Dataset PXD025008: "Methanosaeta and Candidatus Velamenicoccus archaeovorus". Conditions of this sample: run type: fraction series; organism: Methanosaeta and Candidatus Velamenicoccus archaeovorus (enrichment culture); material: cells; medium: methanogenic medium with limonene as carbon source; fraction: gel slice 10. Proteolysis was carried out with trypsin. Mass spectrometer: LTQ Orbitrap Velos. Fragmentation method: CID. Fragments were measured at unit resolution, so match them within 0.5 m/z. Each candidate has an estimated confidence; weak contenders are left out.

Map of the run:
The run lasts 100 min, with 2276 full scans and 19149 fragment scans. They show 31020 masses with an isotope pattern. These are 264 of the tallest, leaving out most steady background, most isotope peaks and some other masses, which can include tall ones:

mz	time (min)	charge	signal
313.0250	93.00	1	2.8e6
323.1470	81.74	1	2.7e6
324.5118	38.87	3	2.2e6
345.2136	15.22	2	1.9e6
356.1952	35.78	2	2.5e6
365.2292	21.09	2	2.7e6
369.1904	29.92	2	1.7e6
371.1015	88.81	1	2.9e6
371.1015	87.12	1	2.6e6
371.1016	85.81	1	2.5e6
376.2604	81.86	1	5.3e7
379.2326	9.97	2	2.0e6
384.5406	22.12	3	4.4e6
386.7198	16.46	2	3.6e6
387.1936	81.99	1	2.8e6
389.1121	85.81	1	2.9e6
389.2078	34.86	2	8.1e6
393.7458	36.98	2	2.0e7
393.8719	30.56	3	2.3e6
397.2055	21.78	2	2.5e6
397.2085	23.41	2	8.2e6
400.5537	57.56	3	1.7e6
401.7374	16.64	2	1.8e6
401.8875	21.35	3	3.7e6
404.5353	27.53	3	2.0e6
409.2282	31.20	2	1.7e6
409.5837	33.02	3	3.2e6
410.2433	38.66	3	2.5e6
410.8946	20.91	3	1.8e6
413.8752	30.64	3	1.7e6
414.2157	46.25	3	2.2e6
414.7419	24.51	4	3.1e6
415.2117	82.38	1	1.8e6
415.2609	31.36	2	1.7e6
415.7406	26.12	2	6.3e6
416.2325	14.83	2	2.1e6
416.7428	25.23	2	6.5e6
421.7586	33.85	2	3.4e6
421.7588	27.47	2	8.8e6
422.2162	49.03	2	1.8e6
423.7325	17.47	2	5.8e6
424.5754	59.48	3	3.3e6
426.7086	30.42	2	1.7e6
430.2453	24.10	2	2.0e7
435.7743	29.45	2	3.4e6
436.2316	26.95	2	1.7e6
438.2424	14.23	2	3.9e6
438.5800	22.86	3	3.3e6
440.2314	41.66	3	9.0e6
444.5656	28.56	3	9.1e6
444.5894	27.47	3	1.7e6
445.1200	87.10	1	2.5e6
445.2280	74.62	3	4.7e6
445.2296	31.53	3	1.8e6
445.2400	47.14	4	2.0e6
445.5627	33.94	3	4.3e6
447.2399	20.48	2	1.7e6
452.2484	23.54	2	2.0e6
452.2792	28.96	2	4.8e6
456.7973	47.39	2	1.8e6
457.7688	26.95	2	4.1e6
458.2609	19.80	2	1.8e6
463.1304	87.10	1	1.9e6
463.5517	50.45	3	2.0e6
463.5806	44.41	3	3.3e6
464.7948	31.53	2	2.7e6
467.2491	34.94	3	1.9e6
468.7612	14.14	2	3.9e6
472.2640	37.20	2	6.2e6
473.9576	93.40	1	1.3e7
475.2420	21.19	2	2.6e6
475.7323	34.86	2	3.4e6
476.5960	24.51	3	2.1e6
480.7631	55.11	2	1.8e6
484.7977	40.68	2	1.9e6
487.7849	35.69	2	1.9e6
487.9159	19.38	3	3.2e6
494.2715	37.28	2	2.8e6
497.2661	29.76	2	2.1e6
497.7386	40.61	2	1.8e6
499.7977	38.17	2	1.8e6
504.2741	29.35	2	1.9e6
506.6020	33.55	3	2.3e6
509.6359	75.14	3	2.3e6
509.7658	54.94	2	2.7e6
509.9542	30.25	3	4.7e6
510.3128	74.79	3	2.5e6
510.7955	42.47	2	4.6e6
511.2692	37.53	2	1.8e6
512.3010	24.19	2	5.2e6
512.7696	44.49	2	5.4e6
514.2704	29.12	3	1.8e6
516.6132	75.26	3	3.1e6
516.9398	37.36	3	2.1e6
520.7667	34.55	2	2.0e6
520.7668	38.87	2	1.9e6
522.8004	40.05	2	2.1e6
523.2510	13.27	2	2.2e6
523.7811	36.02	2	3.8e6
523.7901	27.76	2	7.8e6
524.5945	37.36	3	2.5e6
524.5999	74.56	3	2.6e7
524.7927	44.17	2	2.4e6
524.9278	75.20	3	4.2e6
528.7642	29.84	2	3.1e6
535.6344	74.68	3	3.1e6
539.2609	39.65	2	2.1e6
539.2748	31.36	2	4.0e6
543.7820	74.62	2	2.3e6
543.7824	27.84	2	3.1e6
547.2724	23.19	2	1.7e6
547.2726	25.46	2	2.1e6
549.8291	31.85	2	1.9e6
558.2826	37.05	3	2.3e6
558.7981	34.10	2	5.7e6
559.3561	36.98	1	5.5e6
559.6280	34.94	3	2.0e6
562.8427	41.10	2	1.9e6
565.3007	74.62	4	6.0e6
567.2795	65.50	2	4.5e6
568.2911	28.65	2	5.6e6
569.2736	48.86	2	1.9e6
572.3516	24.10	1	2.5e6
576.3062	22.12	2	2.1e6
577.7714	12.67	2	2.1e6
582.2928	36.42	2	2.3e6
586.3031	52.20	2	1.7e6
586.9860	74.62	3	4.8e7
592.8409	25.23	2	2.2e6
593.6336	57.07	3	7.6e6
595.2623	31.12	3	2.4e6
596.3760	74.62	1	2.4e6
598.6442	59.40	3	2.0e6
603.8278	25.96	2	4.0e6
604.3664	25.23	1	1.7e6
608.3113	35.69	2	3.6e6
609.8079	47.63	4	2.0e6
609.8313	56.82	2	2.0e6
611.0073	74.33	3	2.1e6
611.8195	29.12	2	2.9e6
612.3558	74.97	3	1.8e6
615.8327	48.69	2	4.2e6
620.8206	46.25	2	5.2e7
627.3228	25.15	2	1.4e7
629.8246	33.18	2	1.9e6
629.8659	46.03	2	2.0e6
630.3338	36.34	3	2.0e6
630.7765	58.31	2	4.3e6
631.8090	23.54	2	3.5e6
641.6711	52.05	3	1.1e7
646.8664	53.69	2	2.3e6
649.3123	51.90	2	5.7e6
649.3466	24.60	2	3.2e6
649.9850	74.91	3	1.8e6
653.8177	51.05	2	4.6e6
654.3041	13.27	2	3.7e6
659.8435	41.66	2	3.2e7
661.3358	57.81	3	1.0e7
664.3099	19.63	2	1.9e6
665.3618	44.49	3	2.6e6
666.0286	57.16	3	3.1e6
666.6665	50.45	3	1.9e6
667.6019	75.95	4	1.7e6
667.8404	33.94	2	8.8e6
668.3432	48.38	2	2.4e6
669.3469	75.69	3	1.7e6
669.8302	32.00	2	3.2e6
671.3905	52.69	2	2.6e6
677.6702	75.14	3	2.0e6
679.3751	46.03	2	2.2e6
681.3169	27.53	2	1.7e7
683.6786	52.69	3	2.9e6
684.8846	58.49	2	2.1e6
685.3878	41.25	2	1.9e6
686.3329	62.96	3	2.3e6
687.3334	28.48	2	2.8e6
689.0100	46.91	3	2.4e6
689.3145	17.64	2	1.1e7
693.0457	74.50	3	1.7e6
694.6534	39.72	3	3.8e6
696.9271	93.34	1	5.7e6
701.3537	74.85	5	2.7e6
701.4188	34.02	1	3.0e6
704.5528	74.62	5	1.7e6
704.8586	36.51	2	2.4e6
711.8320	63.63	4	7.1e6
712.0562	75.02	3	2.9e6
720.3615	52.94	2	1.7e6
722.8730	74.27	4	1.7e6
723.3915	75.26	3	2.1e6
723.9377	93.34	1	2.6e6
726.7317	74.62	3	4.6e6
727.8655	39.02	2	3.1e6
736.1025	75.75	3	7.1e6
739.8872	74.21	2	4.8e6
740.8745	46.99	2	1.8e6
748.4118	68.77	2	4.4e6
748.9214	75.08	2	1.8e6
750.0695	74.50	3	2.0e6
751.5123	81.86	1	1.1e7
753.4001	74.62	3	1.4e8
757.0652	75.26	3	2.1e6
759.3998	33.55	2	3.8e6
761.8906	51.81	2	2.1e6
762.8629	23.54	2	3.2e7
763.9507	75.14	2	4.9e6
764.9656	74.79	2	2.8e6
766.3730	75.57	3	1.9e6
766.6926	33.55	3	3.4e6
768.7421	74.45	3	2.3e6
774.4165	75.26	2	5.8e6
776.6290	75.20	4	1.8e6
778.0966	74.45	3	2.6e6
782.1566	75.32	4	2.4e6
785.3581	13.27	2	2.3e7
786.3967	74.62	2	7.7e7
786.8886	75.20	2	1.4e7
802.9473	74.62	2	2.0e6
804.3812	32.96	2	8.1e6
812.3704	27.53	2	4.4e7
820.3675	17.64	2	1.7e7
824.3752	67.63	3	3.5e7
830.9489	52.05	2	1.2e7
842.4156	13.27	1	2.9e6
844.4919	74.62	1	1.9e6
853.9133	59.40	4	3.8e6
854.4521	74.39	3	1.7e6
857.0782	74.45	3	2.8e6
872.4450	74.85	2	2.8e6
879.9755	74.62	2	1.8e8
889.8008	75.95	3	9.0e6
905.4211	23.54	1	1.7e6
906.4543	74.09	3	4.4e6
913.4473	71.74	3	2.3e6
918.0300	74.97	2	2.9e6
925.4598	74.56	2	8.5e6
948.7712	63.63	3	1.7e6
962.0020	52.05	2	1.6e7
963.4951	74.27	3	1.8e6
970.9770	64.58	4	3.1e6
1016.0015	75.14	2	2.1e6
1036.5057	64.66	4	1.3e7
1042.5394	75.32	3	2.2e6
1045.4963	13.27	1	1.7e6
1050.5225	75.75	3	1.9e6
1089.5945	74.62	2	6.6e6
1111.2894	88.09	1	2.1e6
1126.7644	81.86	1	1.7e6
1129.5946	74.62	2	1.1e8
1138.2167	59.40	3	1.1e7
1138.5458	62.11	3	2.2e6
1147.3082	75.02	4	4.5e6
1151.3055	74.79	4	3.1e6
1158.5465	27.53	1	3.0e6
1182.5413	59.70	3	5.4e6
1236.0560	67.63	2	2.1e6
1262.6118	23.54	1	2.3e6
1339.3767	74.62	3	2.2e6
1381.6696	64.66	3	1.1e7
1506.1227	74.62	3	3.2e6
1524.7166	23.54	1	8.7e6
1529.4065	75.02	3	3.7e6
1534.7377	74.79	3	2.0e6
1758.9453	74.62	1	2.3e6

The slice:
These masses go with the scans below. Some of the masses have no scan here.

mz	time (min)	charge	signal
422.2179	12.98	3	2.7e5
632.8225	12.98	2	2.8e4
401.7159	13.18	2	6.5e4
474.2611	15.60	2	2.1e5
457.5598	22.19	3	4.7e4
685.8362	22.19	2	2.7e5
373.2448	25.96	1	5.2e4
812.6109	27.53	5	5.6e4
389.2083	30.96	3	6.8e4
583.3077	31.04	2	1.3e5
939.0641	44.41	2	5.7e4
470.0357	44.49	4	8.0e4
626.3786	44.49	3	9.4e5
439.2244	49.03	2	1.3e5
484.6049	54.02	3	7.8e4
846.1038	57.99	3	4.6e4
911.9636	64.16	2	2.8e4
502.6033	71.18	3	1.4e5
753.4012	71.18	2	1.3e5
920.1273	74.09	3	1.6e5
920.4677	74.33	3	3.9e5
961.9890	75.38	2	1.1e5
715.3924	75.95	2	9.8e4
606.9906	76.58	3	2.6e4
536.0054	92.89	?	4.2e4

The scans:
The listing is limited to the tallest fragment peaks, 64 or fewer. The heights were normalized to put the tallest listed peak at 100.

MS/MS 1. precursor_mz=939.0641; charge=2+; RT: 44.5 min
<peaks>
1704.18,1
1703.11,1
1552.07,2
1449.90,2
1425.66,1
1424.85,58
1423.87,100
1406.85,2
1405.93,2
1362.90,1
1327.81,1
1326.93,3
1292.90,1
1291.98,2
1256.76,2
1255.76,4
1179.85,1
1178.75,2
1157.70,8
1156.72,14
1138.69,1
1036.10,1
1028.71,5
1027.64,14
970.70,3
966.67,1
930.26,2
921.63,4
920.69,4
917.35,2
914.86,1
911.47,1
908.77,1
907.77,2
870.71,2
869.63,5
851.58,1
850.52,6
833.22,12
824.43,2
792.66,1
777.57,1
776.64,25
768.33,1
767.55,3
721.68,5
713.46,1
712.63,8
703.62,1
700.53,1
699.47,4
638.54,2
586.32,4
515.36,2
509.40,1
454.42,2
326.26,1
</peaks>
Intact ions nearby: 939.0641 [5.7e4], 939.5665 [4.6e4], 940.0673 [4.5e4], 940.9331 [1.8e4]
Peptide: VILKPAVEGTGIIASGPVR (99%)
Fragment ions: y5 at 515.36, y6 at 586.32, y7 at 699.47, y7 M+1 at 700.53, y15++ at 712.63, b7 at 721.68, y16-H2O++ at 767.55, y16++ at 776.64, y17++ at 833.22, b8 at 850.52, y9 at 869.63, y9 M+1 at 870.71, y10 at 970.70, y11 at 1027.64, y11 M+1 at 1028.71, y12 at 1156.72, y12 M+1 at 1157.70, b12 at 1178.75, b12 M+1 at 1179.85, y13 at 1255.76, y13 M+1 at 1256.76, b13 at 1291.98, b13 M+1 at 1292.90, y14 at 1326.93, y14 M+1 at 1327.81, b14 at 1362.90, y15-H2O at 1405.93, y15 at 1423.87, y15 M+1 at 1424.85, b15 at 1449.90, b18 at 1703.11, b18 M+1 at 1704.18

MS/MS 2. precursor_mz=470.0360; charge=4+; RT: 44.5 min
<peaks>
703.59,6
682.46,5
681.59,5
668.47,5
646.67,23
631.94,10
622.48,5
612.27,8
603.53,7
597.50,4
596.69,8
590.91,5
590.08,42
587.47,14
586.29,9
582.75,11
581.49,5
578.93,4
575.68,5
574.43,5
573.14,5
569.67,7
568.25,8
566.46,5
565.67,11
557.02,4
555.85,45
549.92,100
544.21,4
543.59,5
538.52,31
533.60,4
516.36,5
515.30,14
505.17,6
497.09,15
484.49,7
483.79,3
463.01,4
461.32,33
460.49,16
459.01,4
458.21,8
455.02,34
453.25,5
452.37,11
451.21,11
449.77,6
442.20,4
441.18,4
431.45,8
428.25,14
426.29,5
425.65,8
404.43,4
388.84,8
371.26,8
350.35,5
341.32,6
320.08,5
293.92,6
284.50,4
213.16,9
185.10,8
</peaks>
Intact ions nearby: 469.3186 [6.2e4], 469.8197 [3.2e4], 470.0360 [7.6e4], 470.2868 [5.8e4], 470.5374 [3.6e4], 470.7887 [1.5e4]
Peptide: VILKPAVEGTGIIASGPVR (99%)
Fragment ions: b2 at 213.16, y3 at 371.26, y4 at 428.25, y5 at 515.30, y5 M+1 at 516.36, y17+++ at 555.85, y6 at 586.29, b12++ at 590.08, b6 at 622.48, b13++ at 646.67

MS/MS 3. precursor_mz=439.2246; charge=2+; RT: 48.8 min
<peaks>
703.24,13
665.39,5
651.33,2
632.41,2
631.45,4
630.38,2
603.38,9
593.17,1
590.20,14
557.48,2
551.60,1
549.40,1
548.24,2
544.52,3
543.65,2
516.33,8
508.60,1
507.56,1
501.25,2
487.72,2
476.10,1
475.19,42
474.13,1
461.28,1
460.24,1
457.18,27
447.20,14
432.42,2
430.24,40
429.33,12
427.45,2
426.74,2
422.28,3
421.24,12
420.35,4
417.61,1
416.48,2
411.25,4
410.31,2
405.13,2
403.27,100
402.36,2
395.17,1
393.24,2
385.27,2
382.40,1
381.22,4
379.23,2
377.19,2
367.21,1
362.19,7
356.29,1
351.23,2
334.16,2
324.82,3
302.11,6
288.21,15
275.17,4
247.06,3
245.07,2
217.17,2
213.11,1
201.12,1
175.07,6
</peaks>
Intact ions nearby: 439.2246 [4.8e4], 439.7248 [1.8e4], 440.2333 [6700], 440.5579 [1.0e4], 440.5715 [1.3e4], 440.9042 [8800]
Peptide: (-17.03)-QYSIDLR (70%)
Fragment ions: y1 at 175.07, a2 at 247.06, b2 at 275.17, y2 at 288.21, y5++ at 302.11, b3 at 362.19, y3 at 403.27, precursor-H2O++ at 430.24, a4 at 447.20, b4-H2O at 457.18, b4 at 475.19, b4 M+1 at 476.10, y4 at 516.33, b5 at 590.20, y5 at 603.38, b6 at 703.24

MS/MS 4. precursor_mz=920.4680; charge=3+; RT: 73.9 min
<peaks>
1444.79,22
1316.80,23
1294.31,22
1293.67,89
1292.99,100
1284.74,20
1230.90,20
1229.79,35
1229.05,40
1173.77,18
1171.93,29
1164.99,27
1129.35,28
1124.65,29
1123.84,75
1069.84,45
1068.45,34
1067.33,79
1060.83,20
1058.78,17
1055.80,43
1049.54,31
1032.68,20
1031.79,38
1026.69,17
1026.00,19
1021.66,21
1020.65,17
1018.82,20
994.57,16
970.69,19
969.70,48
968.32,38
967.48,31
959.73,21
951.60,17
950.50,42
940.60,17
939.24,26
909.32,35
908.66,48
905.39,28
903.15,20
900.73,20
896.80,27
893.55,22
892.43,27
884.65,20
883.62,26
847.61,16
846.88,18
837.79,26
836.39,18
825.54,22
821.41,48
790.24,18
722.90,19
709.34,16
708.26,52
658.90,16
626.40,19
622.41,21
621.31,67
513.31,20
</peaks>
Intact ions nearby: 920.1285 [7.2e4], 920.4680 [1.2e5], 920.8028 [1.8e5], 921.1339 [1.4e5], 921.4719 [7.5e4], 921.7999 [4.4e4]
Peptide: DAINVIAQGGDGGTADIGLQALSGM(+15.99)LER with an M+1 precursor (85%)
Fragment ions: b5 at 513.31, y5 at 621.31, y5 M+1 at 622.41, b6 at 626.40, y6 at 708.26, y6 M+1 at 709.34, y7 at 821.41, b8 at 825.54, y8 at 892.43, y19++ or b10 at 939.24, y20++ at 967.48, b21++ at 969.70, y9 at 1020.65, b22++ at 1026.00, y21++ at 1031.79, y22++ at 1067.33, b23++ at 1069.84, y23++ at 1123.84, b25++ at 1171.93, b27++ at 1292.99

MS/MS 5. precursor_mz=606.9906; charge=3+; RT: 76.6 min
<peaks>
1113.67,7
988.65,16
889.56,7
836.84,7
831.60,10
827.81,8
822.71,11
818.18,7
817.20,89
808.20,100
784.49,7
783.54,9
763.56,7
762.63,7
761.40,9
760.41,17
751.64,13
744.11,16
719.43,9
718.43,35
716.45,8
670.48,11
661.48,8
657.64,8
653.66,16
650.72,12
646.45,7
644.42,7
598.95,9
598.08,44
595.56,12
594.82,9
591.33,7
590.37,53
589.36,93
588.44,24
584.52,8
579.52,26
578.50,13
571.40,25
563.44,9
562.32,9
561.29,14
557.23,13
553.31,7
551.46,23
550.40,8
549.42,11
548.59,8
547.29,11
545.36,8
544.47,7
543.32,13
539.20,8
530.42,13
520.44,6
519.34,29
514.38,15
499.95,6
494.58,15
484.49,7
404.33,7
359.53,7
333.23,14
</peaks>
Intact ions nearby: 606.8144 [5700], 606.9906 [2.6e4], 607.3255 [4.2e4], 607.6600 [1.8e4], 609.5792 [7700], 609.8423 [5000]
Peptide: SVIDVFVEVLQADAGTR (99%)
Fragment ions: y3 at 333.23, y4 at 404.33, b5 at 514.38, y5 at 519.34, y5 M+1 at 520.44, y10++ at 530.42, b10++ at 551.46, y6 at 590.37, y6 M+1 at 591.33, y12++ at 653.66, b6 at 661.48, y7 at 718.43, y7 M+1 at 719.43, b14++ at 744.11, y14-H2O++ at 751.64, b7 or y14++ at 760.41, y15-H2O++ at 808.20, y15++ at 817.20, y8 at 831.60, b8 at 889.56, b9 at 988.65

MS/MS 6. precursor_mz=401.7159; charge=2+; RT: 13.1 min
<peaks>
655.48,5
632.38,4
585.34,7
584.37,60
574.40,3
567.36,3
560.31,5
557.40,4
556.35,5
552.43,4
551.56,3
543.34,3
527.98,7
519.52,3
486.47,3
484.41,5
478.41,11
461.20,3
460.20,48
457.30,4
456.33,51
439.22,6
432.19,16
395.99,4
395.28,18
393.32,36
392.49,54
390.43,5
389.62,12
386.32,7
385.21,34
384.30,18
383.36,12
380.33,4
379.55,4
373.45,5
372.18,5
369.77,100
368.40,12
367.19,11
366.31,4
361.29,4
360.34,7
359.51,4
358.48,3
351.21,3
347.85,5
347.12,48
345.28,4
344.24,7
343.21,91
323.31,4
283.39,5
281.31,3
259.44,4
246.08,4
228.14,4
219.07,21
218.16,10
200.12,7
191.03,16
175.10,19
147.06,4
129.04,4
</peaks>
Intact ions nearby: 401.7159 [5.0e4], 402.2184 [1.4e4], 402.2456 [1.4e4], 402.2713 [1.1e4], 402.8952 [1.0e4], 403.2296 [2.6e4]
Peptide: M(+15.99)AQIPAR (99%)
Fragment ions: y1 at 175.10, a2 at 191.03, b2 at 219.07, y2-H2O at 228.14, y2 at 246.08, y3 at 343.21, b3 at 347.12, precursor-H2O++ at 392.49, a4 at 432.19, y4-NH3 at 439.22, y4 at 456.33, y4 M+1 at 457.30, b4 at 460.20, b4 M+1 at 461.20, y5-NH3 at 567.36, y5 at 584.37, y5 M+1 at 585.34, y6 at 655.48

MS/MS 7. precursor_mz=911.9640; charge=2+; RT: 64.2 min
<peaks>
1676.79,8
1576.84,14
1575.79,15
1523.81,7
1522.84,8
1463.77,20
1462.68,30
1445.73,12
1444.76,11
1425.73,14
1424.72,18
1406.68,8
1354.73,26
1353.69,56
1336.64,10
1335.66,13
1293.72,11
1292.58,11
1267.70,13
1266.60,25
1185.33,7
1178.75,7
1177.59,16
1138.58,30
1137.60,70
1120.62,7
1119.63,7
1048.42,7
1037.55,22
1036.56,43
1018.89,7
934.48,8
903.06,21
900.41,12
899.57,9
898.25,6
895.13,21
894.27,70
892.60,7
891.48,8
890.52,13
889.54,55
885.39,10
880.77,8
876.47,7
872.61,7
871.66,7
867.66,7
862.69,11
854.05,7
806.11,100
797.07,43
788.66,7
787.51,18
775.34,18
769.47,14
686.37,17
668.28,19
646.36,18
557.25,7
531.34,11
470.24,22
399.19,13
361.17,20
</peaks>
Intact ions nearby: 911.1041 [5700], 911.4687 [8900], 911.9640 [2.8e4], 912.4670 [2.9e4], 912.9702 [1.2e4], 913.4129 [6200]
Peptide: VLWASETFNEDGILTK (99%)
Fragment ions: y3 at 361.17, b3 at 399.19, b4 at 470.24, y5 at 531.34, b5 at 557.25, y6 at 646.36, b6-H2O at 668.28, b6 at 686.37, b7-H2O at 769.47, y7 at 775.34, b7 at 787.51, b7 M+1 at 788.66, y14-H2O++ at 797.07, y14++ at 806.11, y15++ at 862.69, y8 at 889.54, y8 M+1 at 890.52, precursor-H2O++ at 903.06, b8 at 934.48, y9 at 1036.56, y9 M+1 at 1037.55, b9 at 1048.42, y10-H2O at 1119.63, y10 at 1137.60, y10 M+1 at 1138.58, b10 at 1177.59, b10 M+1 at 1178.75, y11 at 1266.60, y11 M+1 at 1267.70, b11 at 1292.58, b11 M+1 at 1293.72, y12-H2O at 1335.66, y12 at 1353.69, y12 M+1 at 1354.73, y13-H2O at 1406.68, y13 at 1424.72, y13 M+1 at 1425.73, b13-H2O at 1444.76, b13-NH3 at 1445.73, b13 at 1462.68, b13 M+1 at 1463.77, b14 at 1575.79, b14 M+1 at 1576.84, b15 at 1676.79

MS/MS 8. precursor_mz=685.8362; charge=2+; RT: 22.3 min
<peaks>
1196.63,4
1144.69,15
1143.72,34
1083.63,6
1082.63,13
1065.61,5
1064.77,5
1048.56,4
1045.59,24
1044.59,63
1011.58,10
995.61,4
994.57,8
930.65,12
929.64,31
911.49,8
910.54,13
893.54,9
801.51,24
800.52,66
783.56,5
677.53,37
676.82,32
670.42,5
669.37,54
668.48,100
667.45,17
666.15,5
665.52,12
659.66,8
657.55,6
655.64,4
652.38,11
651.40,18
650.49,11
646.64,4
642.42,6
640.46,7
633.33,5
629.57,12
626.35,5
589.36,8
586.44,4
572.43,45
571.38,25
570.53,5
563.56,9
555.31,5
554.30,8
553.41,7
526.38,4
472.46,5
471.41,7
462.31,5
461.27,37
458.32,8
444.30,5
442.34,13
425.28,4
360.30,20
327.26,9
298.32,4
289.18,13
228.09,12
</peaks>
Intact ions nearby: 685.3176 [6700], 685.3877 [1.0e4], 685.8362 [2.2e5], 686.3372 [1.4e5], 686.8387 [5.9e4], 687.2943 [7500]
Peptide: LNVDENPQTANR (98%)
Fragment ions: b2 at 228.09, y2 at 289.18, b3 at 327.26, y3 at 360.30, b4-NH3 at 425.28, b4 at 442.34, y4-NH3 at 444.30, y4 at 461.27, y4 M+1 at 462.31, b5-H2O at 553.41, b5-NH3 at 554.30, y10-H2O++ at 563.56, b5 at 571.38, y10++ at 572.43, y5 at 589.36, y11++ at 629.57, b6-H2O at 667.45, b6-NH3 or y6-H2O at 668.48, precursor-H2O++ at 676.82, y7-NH3 at 783.56, y7 at 800.52, y7 M+1 at 801.51, b8-NH3 at 893.54, b8 at 910.54, y8 at 929.64, y8 M+1 at 930.65, b9-NH3 at 994.57, b9-NH3 M+1 at 995.61, b9 at 1011.58, y9 at 1044.59, y9 M+1 at 1045.59, b10-NH3 at 1065.61, b10 at 1082.63, b10 M+1 at 1083.63, y10 at 1143.72, y10 M+1 at 1144.69, b11 at 1196.63

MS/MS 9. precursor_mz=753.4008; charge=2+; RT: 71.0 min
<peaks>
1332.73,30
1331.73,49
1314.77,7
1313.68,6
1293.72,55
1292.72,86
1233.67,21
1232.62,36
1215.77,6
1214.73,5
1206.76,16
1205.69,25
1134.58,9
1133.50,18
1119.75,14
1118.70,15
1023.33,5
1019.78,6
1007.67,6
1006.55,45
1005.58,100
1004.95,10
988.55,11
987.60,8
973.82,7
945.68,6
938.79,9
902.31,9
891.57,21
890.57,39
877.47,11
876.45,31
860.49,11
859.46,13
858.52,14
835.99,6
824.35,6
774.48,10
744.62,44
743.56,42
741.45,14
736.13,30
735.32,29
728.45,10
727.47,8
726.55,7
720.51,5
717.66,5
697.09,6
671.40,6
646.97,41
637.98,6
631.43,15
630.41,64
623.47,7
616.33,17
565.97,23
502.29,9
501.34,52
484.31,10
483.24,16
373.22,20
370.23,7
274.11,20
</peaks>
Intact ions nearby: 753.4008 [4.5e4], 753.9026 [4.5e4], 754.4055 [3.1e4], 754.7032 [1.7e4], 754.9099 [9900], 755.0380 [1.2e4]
Peptide: NVSSLDFLEQVVR (99%)
Fragment ions: y2 at 274.11, b4-H2O at 370.23, y3 at 373.22, b5-H2O at 483.24, y4 or b5 at 501.34, b6 at 616.33, y5 at 630.41, y5 M+1 at 631.43, y11-H2O++ at 637.98, y11++ at 646.97, y6-NH3 at 726.55, y6 at 743.56, precursor-H2O++ at 744.62, b8-H2O at 858.52, b8 at 876.45, b8 M+1 at 877.47, y7 at 890.57, y7 M+1 at 891.57, b9-NH3 or y8-NH3 at 988.55, y8 at 1005.58, y8 M+1 at 1006.55, y9 at 1118.70, b10 at 1133.50, b10 M+1 at 1134.58, y10 at 1205.69, y10 M+1 at 1206.76, b11-H2O at 1214.73, b11-NH3 at 1215.77, b11 at 1232.62, b11 M+1 at 1233.67, y11 at 1292.72, y11 M+1 at 1293.72, b12-H2O at 1313.68, b12-NH3 at 1314.77, b12 at 1331.73, b12 M+1 at 1332.73

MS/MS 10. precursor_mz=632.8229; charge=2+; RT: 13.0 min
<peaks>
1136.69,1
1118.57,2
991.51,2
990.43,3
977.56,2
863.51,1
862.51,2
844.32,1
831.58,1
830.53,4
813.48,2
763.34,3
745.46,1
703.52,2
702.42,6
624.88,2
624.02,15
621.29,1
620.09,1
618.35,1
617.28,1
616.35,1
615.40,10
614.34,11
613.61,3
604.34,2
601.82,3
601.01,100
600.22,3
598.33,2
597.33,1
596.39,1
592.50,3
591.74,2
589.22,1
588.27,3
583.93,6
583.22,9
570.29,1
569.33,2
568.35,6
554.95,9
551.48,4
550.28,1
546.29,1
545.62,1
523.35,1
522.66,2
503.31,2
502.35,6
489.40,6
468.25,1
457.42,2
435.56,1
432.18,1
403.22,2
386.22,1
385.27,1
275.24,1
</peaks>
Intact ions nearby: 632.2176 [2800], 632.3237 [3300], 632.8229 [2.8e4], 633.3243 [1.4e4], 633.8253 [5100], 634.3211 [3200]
Peptide: VGMM(+15.99)QAEVQKK (95%)
Fragment ions: y3 at 403.22, y8++ at 489.40, y4 at 502.35, y4 M+1 at 503.31, y9++ at 554.95, y10++ at 583.22, y5-NH3 at 614.34, precursor-H2O++ at 624.02, y6 at 702.42, y6 M+1 at 703.52, b7 at 763.34, y7 at 830.53, y7 M+1 at 831.58, b9 at 990.43, b9 M+1 at 991.51, b10 at 1118.57

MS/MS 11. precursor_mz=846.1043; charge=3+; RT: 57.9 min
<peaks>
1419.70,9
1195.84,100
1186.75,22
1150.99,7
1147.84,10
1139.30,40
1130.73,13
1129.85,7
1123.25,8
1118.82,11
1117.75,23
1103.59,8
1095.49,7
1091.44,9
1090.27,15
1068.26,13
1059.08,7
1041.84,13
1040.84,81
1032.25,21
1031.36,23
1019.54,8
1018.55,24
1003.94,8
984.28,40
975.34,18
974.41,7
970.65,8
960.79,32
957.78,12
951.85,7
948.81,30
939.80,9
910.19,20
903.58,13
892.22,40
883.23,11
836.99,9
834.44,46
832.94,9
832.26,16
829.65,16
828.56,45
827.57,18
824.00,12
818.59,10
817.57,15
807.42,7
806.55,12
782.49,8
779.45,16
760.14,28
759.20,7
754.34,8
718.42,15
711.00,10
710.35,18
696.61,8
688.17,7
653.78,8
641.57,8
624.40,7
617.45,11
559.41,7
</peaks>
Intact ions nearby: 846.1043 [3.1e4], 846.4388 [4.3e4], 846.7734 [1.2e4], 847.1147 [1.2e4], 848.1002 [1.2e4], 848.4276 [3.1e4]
Peptide: GDANVLALTDAGHAIVDGQTSQAAIK (99%)
Fragment ions: y11++ at 559.41, y6 at 617.45, b7-NH3 at 624.40, b7 at 641.57, b14++ at 653.78, b15++ at 710.35, y7 at 718.42, b8 at 754.34, b16++ at 760.14, b17++ at 817.57, a9 or y25+++ at 827.57, b18-H2O++ at 836.99, y18++ at 892.22, y9 at 903.58, b19++ at 910.19, y19++ at 948.81, b20++ at 960.79, b10 at 970.65, y20++ at 984.28, b21++ at 1003.94, y10 at 1018.55, y10 M+1 at 1019.54, y21++ at 1040.84, b22-H2O++ at 1059.08, b22++ at 1068.26, y22++ at 1090.27, b23++ at 1103.59, y11 at 1117.75, y11 M+1 at 1118.82, b24++ at 1139.30, b25-H2O++ at 1186.75, b25++ at 1195.84, b15 at 1419.70

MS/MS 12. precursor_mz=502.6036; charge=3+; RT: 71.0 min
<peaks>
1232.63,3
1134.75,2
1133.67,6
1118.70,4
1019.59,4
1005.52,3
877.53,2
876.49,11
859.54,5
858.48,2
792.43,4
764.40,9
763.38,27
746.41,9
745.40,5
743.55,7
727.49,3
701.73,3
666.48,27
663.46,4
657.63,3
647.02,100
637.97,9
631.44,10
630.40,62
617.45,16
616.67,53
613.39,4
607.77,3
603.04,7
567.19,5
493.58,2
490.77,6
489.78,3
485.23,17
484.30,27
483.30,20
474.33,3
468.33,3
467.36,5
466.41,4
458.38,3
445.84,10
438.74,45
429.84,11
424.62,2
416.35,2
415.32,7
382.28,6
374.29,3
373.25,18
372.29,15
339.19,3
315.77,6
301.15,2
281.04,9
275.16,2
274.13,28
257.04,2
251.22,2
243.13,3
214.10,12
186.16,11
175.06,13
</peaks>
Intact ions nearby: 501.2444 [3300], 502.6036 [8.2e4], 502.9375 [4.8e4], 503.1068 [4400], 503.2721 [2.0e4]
Same neutral mass as scan 9, at another charge and at about the same time. The peaks in common include scan 9's b10, b11, y2, y3, y5, y6, y9 and y11++.
Peptide: NVSSLDFLEQVVR (99%)
Fragment ions: y1 at 175.06, a2 at 186.16, b2 at 214.10, y2 at 274.13, b3 at 301.15, y5++ at 315.77, y6++ at 372.29, y3 at 373.25, y3 M+1 at 374.29, b7++ at 382.28, b8-H2O++ at 429.84, b8++ at 438.74, y7++ at 445.84, b5-H2O or y4-H2O at 483.30, b5-NH3 or y4-NH3 at 484.30, b10++ at 567.19, b11-H2O++ at 607.77, y5-NH3 at 613.39, b11++ at 616.67, y5 at 630.40, y5 M+1 at 631.44, y11-H2O++ at 637.97, y11++ at 647.02, b12++ at 666.48, y6 at 743.55, b7-H2O at 745.40, b7 at 763.38, b7 M+1 at 764.40, b8-H2O at 858.48, b8 at 876.49, b8 M+1 at 877.53, y9 at 1118.70, b10 at 1133.67, b10 M+1 at 1134.75, b11 at 1232.63

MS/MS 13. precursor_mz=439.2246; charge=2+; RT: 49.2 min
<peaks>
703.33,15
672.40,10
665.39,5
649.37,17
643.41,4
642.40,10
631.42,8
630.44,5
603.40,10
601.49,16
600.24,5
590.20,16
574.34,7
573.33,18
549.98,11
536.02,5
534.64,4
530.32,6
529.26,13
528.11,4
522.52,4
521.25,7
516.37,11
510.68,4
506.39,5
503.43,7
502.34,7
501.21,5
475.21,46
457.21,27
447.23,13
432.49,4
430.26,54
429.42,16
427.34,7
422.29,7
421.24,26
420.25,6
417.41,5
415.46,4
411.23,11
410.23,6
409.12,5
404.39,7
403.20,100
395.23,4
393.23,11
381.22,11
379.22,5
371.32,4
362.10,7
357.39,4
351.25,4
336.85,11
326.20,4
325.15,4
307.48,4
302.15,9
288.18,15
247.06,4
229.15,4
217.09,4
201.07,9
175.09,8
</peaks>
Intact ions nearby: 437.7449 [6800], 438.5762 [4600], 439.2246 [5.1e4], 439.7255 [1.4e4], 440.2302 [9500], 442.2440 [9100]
Peptide: (-17.03)-QYSIDLR (65%)
Fragment ions: y1 at 175.09, a2 at 247.06, y2 at 288.18, y5++ at 302.15, b3 at 362.10, y3 at 403.20, y3 M+1 at 404.39, precursor-H2O++ at 430.26, a4 at 447.23, b4-H2O at 457.21, b4 at 475.21, y4 at 516.37, b5 at 590.20, y5 at 603.40, b6 at 703.33

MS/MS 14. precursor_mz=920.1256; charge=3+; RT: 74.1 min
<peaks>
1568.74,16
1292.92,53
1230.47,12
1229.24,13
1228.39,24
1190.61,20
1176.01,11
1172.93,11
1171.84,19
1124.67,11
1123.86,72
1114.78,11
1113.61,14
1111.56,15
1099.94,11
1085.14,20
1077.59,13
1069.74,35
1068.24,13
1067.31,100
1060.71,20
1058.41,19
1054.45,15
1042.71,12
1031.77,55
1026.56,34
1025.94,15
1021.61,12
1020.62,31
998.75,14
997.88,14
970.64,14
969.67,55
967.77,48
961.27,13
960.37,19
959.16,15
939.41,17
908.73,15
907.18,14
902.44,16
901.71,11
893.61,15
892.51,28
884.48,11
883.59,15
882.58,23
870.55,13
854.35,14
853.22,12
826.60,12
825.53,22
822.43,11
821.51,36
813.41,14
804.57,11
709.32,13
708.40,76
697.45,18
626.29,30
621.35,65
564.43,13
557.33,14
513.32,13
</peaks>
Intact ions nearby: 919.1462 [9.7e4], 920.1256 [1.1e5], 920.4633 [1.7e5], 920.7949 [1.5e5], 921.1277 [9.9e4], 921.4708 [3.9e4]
Peptide: DAINVIAQGGDGGTADIGLQALSGM(+15.99)LER (99%)
Fragment ions: b5 at 513.32, y4 at 564.43, y5 at 621.35, b6 or b14-H2O++ at 626.29, b7 at 697.45, y6 at 708.40, y6 M+1 at 709.32, b18++ at 813.41, y7 at 821.51, y7 M+1 at 822.43, b8 at 825.53, b8 M+1 at 826.60, y17++ at 853.22, b9 at 882.58, b9 M+1 at 883.59, y8 at 892.51, y8 M+1 at 893.61, b10 or y19++ at 939.41, y20++ at 967.77, b21++ at 969.67, y9 at 1020.62, y9 M+1 at 1021.61, y21++ at 1031.77, b11 at 1054.45, b23-H2O++ at 1060.71, y22++ at 1067.31, b23++ at 1069.74, b12 at 1111.56, y23++ at 1123.86, b25++ at 1171.84, y11 at 1190.61, b26++ at 1228.39, b27++ at 1292.92, b17 at 1568.74

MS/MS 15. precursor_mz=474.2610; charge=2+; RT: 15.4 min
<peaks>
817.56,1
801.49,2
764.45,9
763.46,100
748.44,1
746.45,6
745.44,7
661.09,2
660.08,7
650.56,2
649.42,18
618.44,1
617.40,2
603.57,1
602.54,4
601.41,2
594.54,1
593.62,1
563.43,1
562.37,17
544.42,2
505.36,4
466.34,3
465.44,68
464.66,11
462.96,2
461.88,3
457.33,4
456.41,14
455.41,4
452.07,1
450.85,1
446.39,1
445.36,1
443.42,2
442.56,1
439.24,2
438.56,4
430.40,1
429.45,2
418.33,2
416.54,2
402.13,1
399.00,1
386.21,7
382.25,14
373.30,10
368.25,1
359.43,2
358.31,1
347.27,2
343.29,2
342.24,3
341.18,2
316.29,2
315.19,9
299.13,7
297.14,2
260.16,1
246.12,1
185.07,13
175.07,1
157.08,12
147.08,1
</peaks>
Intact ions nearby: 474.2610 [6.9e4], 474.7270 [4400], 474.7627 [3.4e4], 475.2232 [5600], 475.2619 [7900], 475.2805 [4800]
Peptide: AINSGSASLK (99%)
Fragment ions: a2 at 157.08, b2 at 185.07, b3 at 299.13, y3 at 347.27, y8-H2O++ at 373.30, y8++ at 382.25, b4 at 386.21, y4 at 418.33, b5 at 443.42, precursor-H2O++ at 465.44, y5 at 505.36, y6 at 562.37, y6 M+1 at 563.43, y7 at 649.42, y7 M+1 at 650.56, y8-H2O at 745.44, y8 at 763.46, y8 M+1 at 764.45

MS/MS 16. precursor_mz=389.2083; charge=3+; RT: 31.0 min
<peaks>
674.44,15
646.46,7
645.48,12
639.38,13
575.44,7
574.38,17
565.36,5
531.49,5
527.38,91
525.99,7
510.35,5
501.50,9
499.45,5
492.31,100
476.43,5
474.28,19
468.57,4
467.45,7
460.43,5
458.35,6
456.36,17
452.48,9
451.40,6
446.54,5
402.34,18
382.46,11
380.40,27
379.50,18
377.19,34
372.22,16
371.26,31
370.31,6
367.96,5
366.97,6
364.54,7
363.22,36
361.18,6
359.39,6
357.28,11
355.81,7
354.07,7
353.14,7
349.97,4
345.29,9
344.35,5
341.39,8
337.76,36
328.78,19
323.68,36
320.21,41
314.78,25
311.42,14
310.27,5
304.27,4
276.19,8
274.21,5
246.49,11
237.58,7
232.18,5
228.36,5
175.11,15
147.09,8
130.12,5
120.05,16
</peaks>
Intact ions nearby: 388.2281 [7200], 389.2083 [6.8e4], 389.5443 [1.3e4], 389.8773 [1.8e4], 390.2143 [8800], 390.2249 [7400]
Peptide: KVLDAFESEK (99%)
Fragment ions: immonium F at 120.05, y1-NH3 at 130.12, y1 at 147.09, b2 at 228.36, y2 at 276.19, y5++ at 320.21, b6-H2O++ at 328.78, b6++ at 337.76, b3 at 341.39, y6++ at 355.81, y3 at 363.22, b7++ at 402.34, b4 at 456.36, y4-H2O at 474.28, y4 at 492.31, b9-H2O++ at 501.50, b5 at 527.38, y5 at 639.38, b6 at 674.44

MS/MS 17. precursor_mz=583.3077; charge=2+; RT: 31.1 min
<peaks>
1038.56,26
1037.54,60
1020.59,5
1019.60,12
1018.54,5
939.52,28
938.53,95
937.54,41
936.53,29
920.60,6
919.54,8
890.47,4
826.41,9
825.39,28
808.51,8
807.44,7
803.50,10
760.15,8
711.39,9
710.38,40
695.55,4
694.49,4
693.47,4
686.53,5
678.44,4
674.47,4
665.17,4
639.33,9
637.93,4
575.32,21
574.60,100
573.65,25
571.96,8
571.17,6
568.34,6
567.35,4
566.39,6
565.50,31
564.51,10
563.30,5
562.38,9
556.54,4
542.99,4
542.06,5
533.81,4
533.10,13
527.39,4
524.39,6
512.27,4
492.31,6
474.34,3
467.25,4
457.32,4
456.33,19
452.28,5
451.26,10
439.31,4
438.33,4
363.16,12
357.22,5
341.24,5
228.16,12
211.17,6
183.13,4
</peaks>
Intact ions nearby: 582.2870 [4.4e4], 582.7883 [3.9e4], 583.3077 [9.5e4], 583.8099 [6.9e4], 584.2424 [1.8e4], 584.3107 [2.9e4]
The same neutral mass as scan 16, in a different charge state and at about the same time. Shared peaks include that scan's b2, b3, b4, b5, b6, y3, y4 and y5.
Peptide: KVLDAFESEK (99%)
Fragment ions: b2-NH3 at 211.17, b2 at 228.16, b3 at 341.24, y3 at 363.16, b4-H2O at 438.33, b4 at 456.33, b4 M+1 at 457.32, y4-H2O at 474.34, y4 at 492.31, b5 at 527.39, precursor-H2O++ at 574.60, y5 at 639.33, b6 at 674.47, y6 at 710.38, y6 M+1 at 711.39, b7 at 803.50, y7-H2O at 807.44, y7 at 825.39, y7 M+1 at 826.41, b8 at 890.47, y8 at 938.53, y8 M+1 at 939.52, b9 at 1019.60, y9 at 1037.54, y9 M+1 at 1038.56

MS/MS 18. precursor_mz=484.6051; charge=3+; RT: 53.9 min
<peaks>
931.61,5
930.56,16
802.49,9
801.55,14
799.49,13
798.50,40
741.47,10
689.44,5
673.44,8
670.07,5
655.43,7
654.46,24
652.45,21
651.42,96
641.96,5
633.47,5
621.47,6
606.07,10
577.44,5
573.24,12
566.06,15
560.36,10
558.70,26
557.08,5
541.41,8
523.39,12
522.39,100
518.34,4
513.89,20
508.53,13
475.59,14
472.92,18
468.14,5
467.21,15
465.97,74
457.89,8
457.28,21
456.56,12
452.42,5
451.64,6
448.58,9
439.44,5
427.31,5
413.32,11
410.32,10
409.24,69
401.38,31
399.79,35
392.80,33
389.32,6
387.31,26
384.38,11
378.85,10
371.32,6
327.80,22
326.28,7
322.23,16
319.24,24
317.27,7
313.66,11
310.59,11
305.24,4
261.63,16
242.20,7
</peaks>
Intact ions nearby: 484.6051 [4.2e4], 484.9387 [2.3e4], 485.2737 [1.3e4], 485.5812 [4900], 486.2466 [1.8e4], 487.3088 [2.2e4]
Peptide: LKGQNLFEISFR (99%)
Fragment ions: b2 at 242.20, y2-NH3 at 305.24, y2 at 322.23, y5++ at 326.28, b6++ at 327.80, y6++ at 399.79, b7++ at 401.38, y3 at 409.24, b4 at 427.31, y7++ at 456.56, b8++ at 465.97, y4 at 522.39, b5 at 541.41, b10++ at 566.06, y9++ at 577.44, y10++ at 606.07, y5-H2O at 633.47, y5 at 651.42, y5 M+1 at 652.45, b6 at 654.46, b6 M+1 at 655.43, y11++ at 670.07, y6 at 798.50, y6 M+1 at 799.49, b7 at 801.55, b7 M+1 at 802.49, b8 at 930.56, b8 M+1 at 931.61

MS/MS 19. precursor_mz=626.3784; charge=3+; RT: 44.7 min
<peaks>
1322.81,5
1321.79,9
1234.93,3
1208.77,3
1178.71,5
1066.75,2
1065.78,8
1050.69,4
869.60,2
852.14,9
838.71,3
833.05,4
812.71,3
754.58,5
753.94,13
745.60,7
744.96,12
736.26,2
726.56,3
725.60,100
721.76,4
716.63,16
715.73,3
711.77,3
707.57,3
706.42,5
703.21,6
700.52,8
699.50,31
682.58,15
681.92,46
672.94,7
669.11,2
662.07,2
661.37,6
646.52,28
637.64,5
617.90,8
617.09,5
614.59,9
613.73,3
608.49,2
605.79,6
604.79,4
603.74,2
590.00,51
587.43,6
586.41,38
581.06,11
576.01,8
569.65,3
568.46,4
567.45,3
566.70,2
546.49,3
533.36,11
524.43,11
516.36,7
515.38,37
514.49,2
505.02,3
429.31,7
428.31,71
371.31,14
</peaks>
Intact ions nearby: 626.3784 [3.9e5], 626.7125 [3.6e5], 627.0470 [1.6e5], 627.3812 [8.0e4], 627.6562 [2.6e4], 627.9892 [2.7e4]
Same neutral mass as scan 1, in a different charge state and at about the same time. The peaks in common include scan 1's b12, y5, y6, y7, y9 and y17++.
Peptide: VILKPAVEGTGIIASGPVR (99%)
Fragment ions: y3 at 371.31, y4 at 428.31, y4 M+1 at 429.31, b10++ at 505.02, y11++ at 514.49, y5 at 515.38, y5 M+1 at 516.36, b11-H2O++ at 524.43, b11++ or b5-H2O at 533.36, y6-H2O at 568.46, b12-H2O++ at 581.06, y6 at 586.41, y6 M+1 at 587.43, b12++ at 590.00, b13++ at 646.52, b14++ at 681.92, y7 at 699.50, y7 M+1 at 700.52, b15-H2O++ at 716.63, b15++ at 725.60, b16-H2O++ at 744.96, b16++ at 753.94, y8 at 812.71, y17++ at 833.05, b18++ at 852.14, y9 at 869.60, b11 at 1065.78, b11 M+1 at 1066.75, b12 at 1178.71

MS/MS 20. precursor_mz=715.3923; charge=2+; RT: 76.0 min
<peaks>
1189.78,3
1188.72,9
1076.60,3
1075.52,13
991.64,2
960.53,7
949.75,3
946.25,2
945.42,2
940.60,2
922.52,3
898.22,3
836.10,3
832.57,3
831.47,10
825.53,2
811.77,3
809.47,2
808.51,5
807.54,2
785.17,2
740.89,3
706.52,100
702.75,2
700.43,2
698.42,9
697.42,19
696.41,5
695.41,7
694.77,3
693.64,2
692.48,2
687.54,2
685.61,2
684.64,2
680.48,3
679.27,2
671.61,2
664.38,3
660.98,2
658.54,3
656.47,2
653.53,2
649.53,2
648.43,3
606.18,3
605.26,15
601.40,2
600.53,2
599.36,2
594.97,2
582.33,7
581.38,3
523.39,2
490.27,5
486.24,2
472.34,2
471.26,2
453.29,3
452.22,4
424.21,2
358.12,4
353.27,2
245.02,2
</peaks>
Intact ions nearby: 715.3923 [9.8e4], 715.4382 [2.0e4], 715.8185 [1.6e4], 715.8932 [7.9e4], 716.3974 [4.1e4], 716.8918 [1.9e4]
Peptide: QLIDELIDELTK (99%)
Fragment ions: b4-H2O at 452.22, y4 at 490.27, b5-H2O at 581.38, b5-NH3 at 582.33, b5 at 599.36, y5 at 605.26, y5 M+1 at 606.18, b6-NH3 at 695.41, y6-H2O at 700.43, precursor-H2O++ at 706.52, b7-H2O at 807.54, b7-NH3 at 808.51, b7-NH3 M+1 at 809.47, b7 at 825.53, y7 at 831.47, y7 M+1 at 832.57, b8-H2O at 922.52, b8 at 940.60, y8 at 960.53, y9 at 1075.52, y9 M+1 at 1076.60, y10 at 1188.72, y10 M+1 at 1189.78

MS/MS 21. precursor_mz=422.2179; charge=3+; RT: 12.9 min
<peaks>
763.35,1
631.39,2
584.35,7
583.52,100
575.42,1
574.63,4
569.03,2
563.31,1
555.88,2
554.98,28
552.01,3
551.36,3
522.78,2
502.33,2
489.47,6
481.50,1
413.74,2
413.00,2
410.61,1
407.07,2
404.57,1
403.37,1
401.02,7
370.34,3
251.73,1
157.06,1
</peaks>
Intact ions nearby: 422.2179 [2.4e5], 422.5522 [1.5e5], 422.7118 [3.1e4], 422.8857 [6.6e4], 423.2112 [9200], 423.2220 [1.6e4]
Same neutral mass as scan 10, at another charge and at about the same time. Recurring here: that scan's b7, y4, y8++, y9++ and y10++.
Peptide: VGMM(+15.99)QAEVQKK (70%) or VGM(+15.99)MQAEVQKK (25%)
Fragment ions for the first candidate: y9+++ at 370.34, y8++ at 489.47, y4 at 502.33, y9++ at 554.98, y10++ at 583.52, y5 at 631.39, b7 at 763.35

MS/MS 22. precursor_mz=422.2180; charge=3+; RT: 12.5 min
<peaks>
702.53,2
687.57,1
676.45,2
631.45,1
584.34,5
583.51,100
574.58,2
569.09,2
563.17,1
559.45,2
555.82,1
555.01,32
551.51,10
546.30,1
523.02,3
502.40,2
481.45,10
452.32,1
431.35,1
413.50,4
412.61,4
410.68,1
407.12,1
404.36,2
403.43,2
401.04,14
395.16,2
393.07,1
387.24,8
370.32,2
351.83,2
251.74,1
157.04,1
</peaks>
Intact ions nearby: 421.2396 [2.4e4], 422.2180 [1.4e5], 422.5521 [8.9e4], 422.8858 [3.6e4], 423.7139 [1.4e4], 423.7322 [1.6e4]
The same neutral mass as scan 10, at another charge. A modification may sit on another residue here, which would move the fragments between the two sites. The peaks in common include that scan's y3, y4, y9++ and y10++.
Peptide: VGM(+15.99)MQAEVQKK (85%) or VGMM(+15.99)QAEVQKK (15%)
Fragment ions for the first candidate: y3 at 403.43, y8++ at 481.45, y4 at 502.40, y9++ at 555.01, y10-H2O++ at 574.58, y10++ at 583.51

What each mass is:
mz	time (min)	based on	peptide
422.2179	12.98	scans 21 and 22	VGM(+15.99)MQAEVQKK (site uncertain)
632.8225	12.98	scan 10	VGMM(+15.99)QAEVQKK
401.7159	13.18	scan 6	M(+15.99)AQIPAR
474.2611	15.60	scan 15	AINSGSASLK
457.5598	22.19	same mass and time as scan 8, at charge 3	LNVDENPQTANR
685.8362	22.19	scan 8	LNVDENPQTANR
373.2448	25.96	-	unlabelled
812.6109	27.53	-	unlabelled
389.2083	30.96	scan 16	KVLDAFESEK
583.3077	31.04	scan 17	KVLDAFESEK
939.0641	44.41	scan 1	VILKPAVEGTGIIASGPVR
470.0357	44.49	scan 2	VILKPAVEGTGIIASGPVR
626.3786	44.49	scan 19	VILKPAVEGTGIIASGPVR
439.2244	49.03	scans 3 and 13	(-17.03)-QYSIDLR (uncertain)
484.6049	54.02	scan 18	LKGQNLFEISFR
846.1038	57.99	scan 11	GDANVLALTDAGHAIVDGQTSQAAIK
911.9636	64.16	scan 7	VLWASETFNEDGILTK
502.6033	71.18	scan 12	NVSSLDFLEQVVR
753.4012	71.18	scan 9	NVSSLDFLEQVVR
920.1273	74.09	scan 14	DAINVIAQGGDGGTADIGLQALSGM(+15.99)LER
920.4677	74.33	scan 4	DAINVIAQGGDGGTADIGLQALSGM(+15.99)LER with an M+1 precursor
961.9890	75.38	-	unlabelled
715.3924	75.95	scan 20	QLIDELIDELTK
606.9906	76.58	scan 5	SVIDVFVEVLQADAGTR
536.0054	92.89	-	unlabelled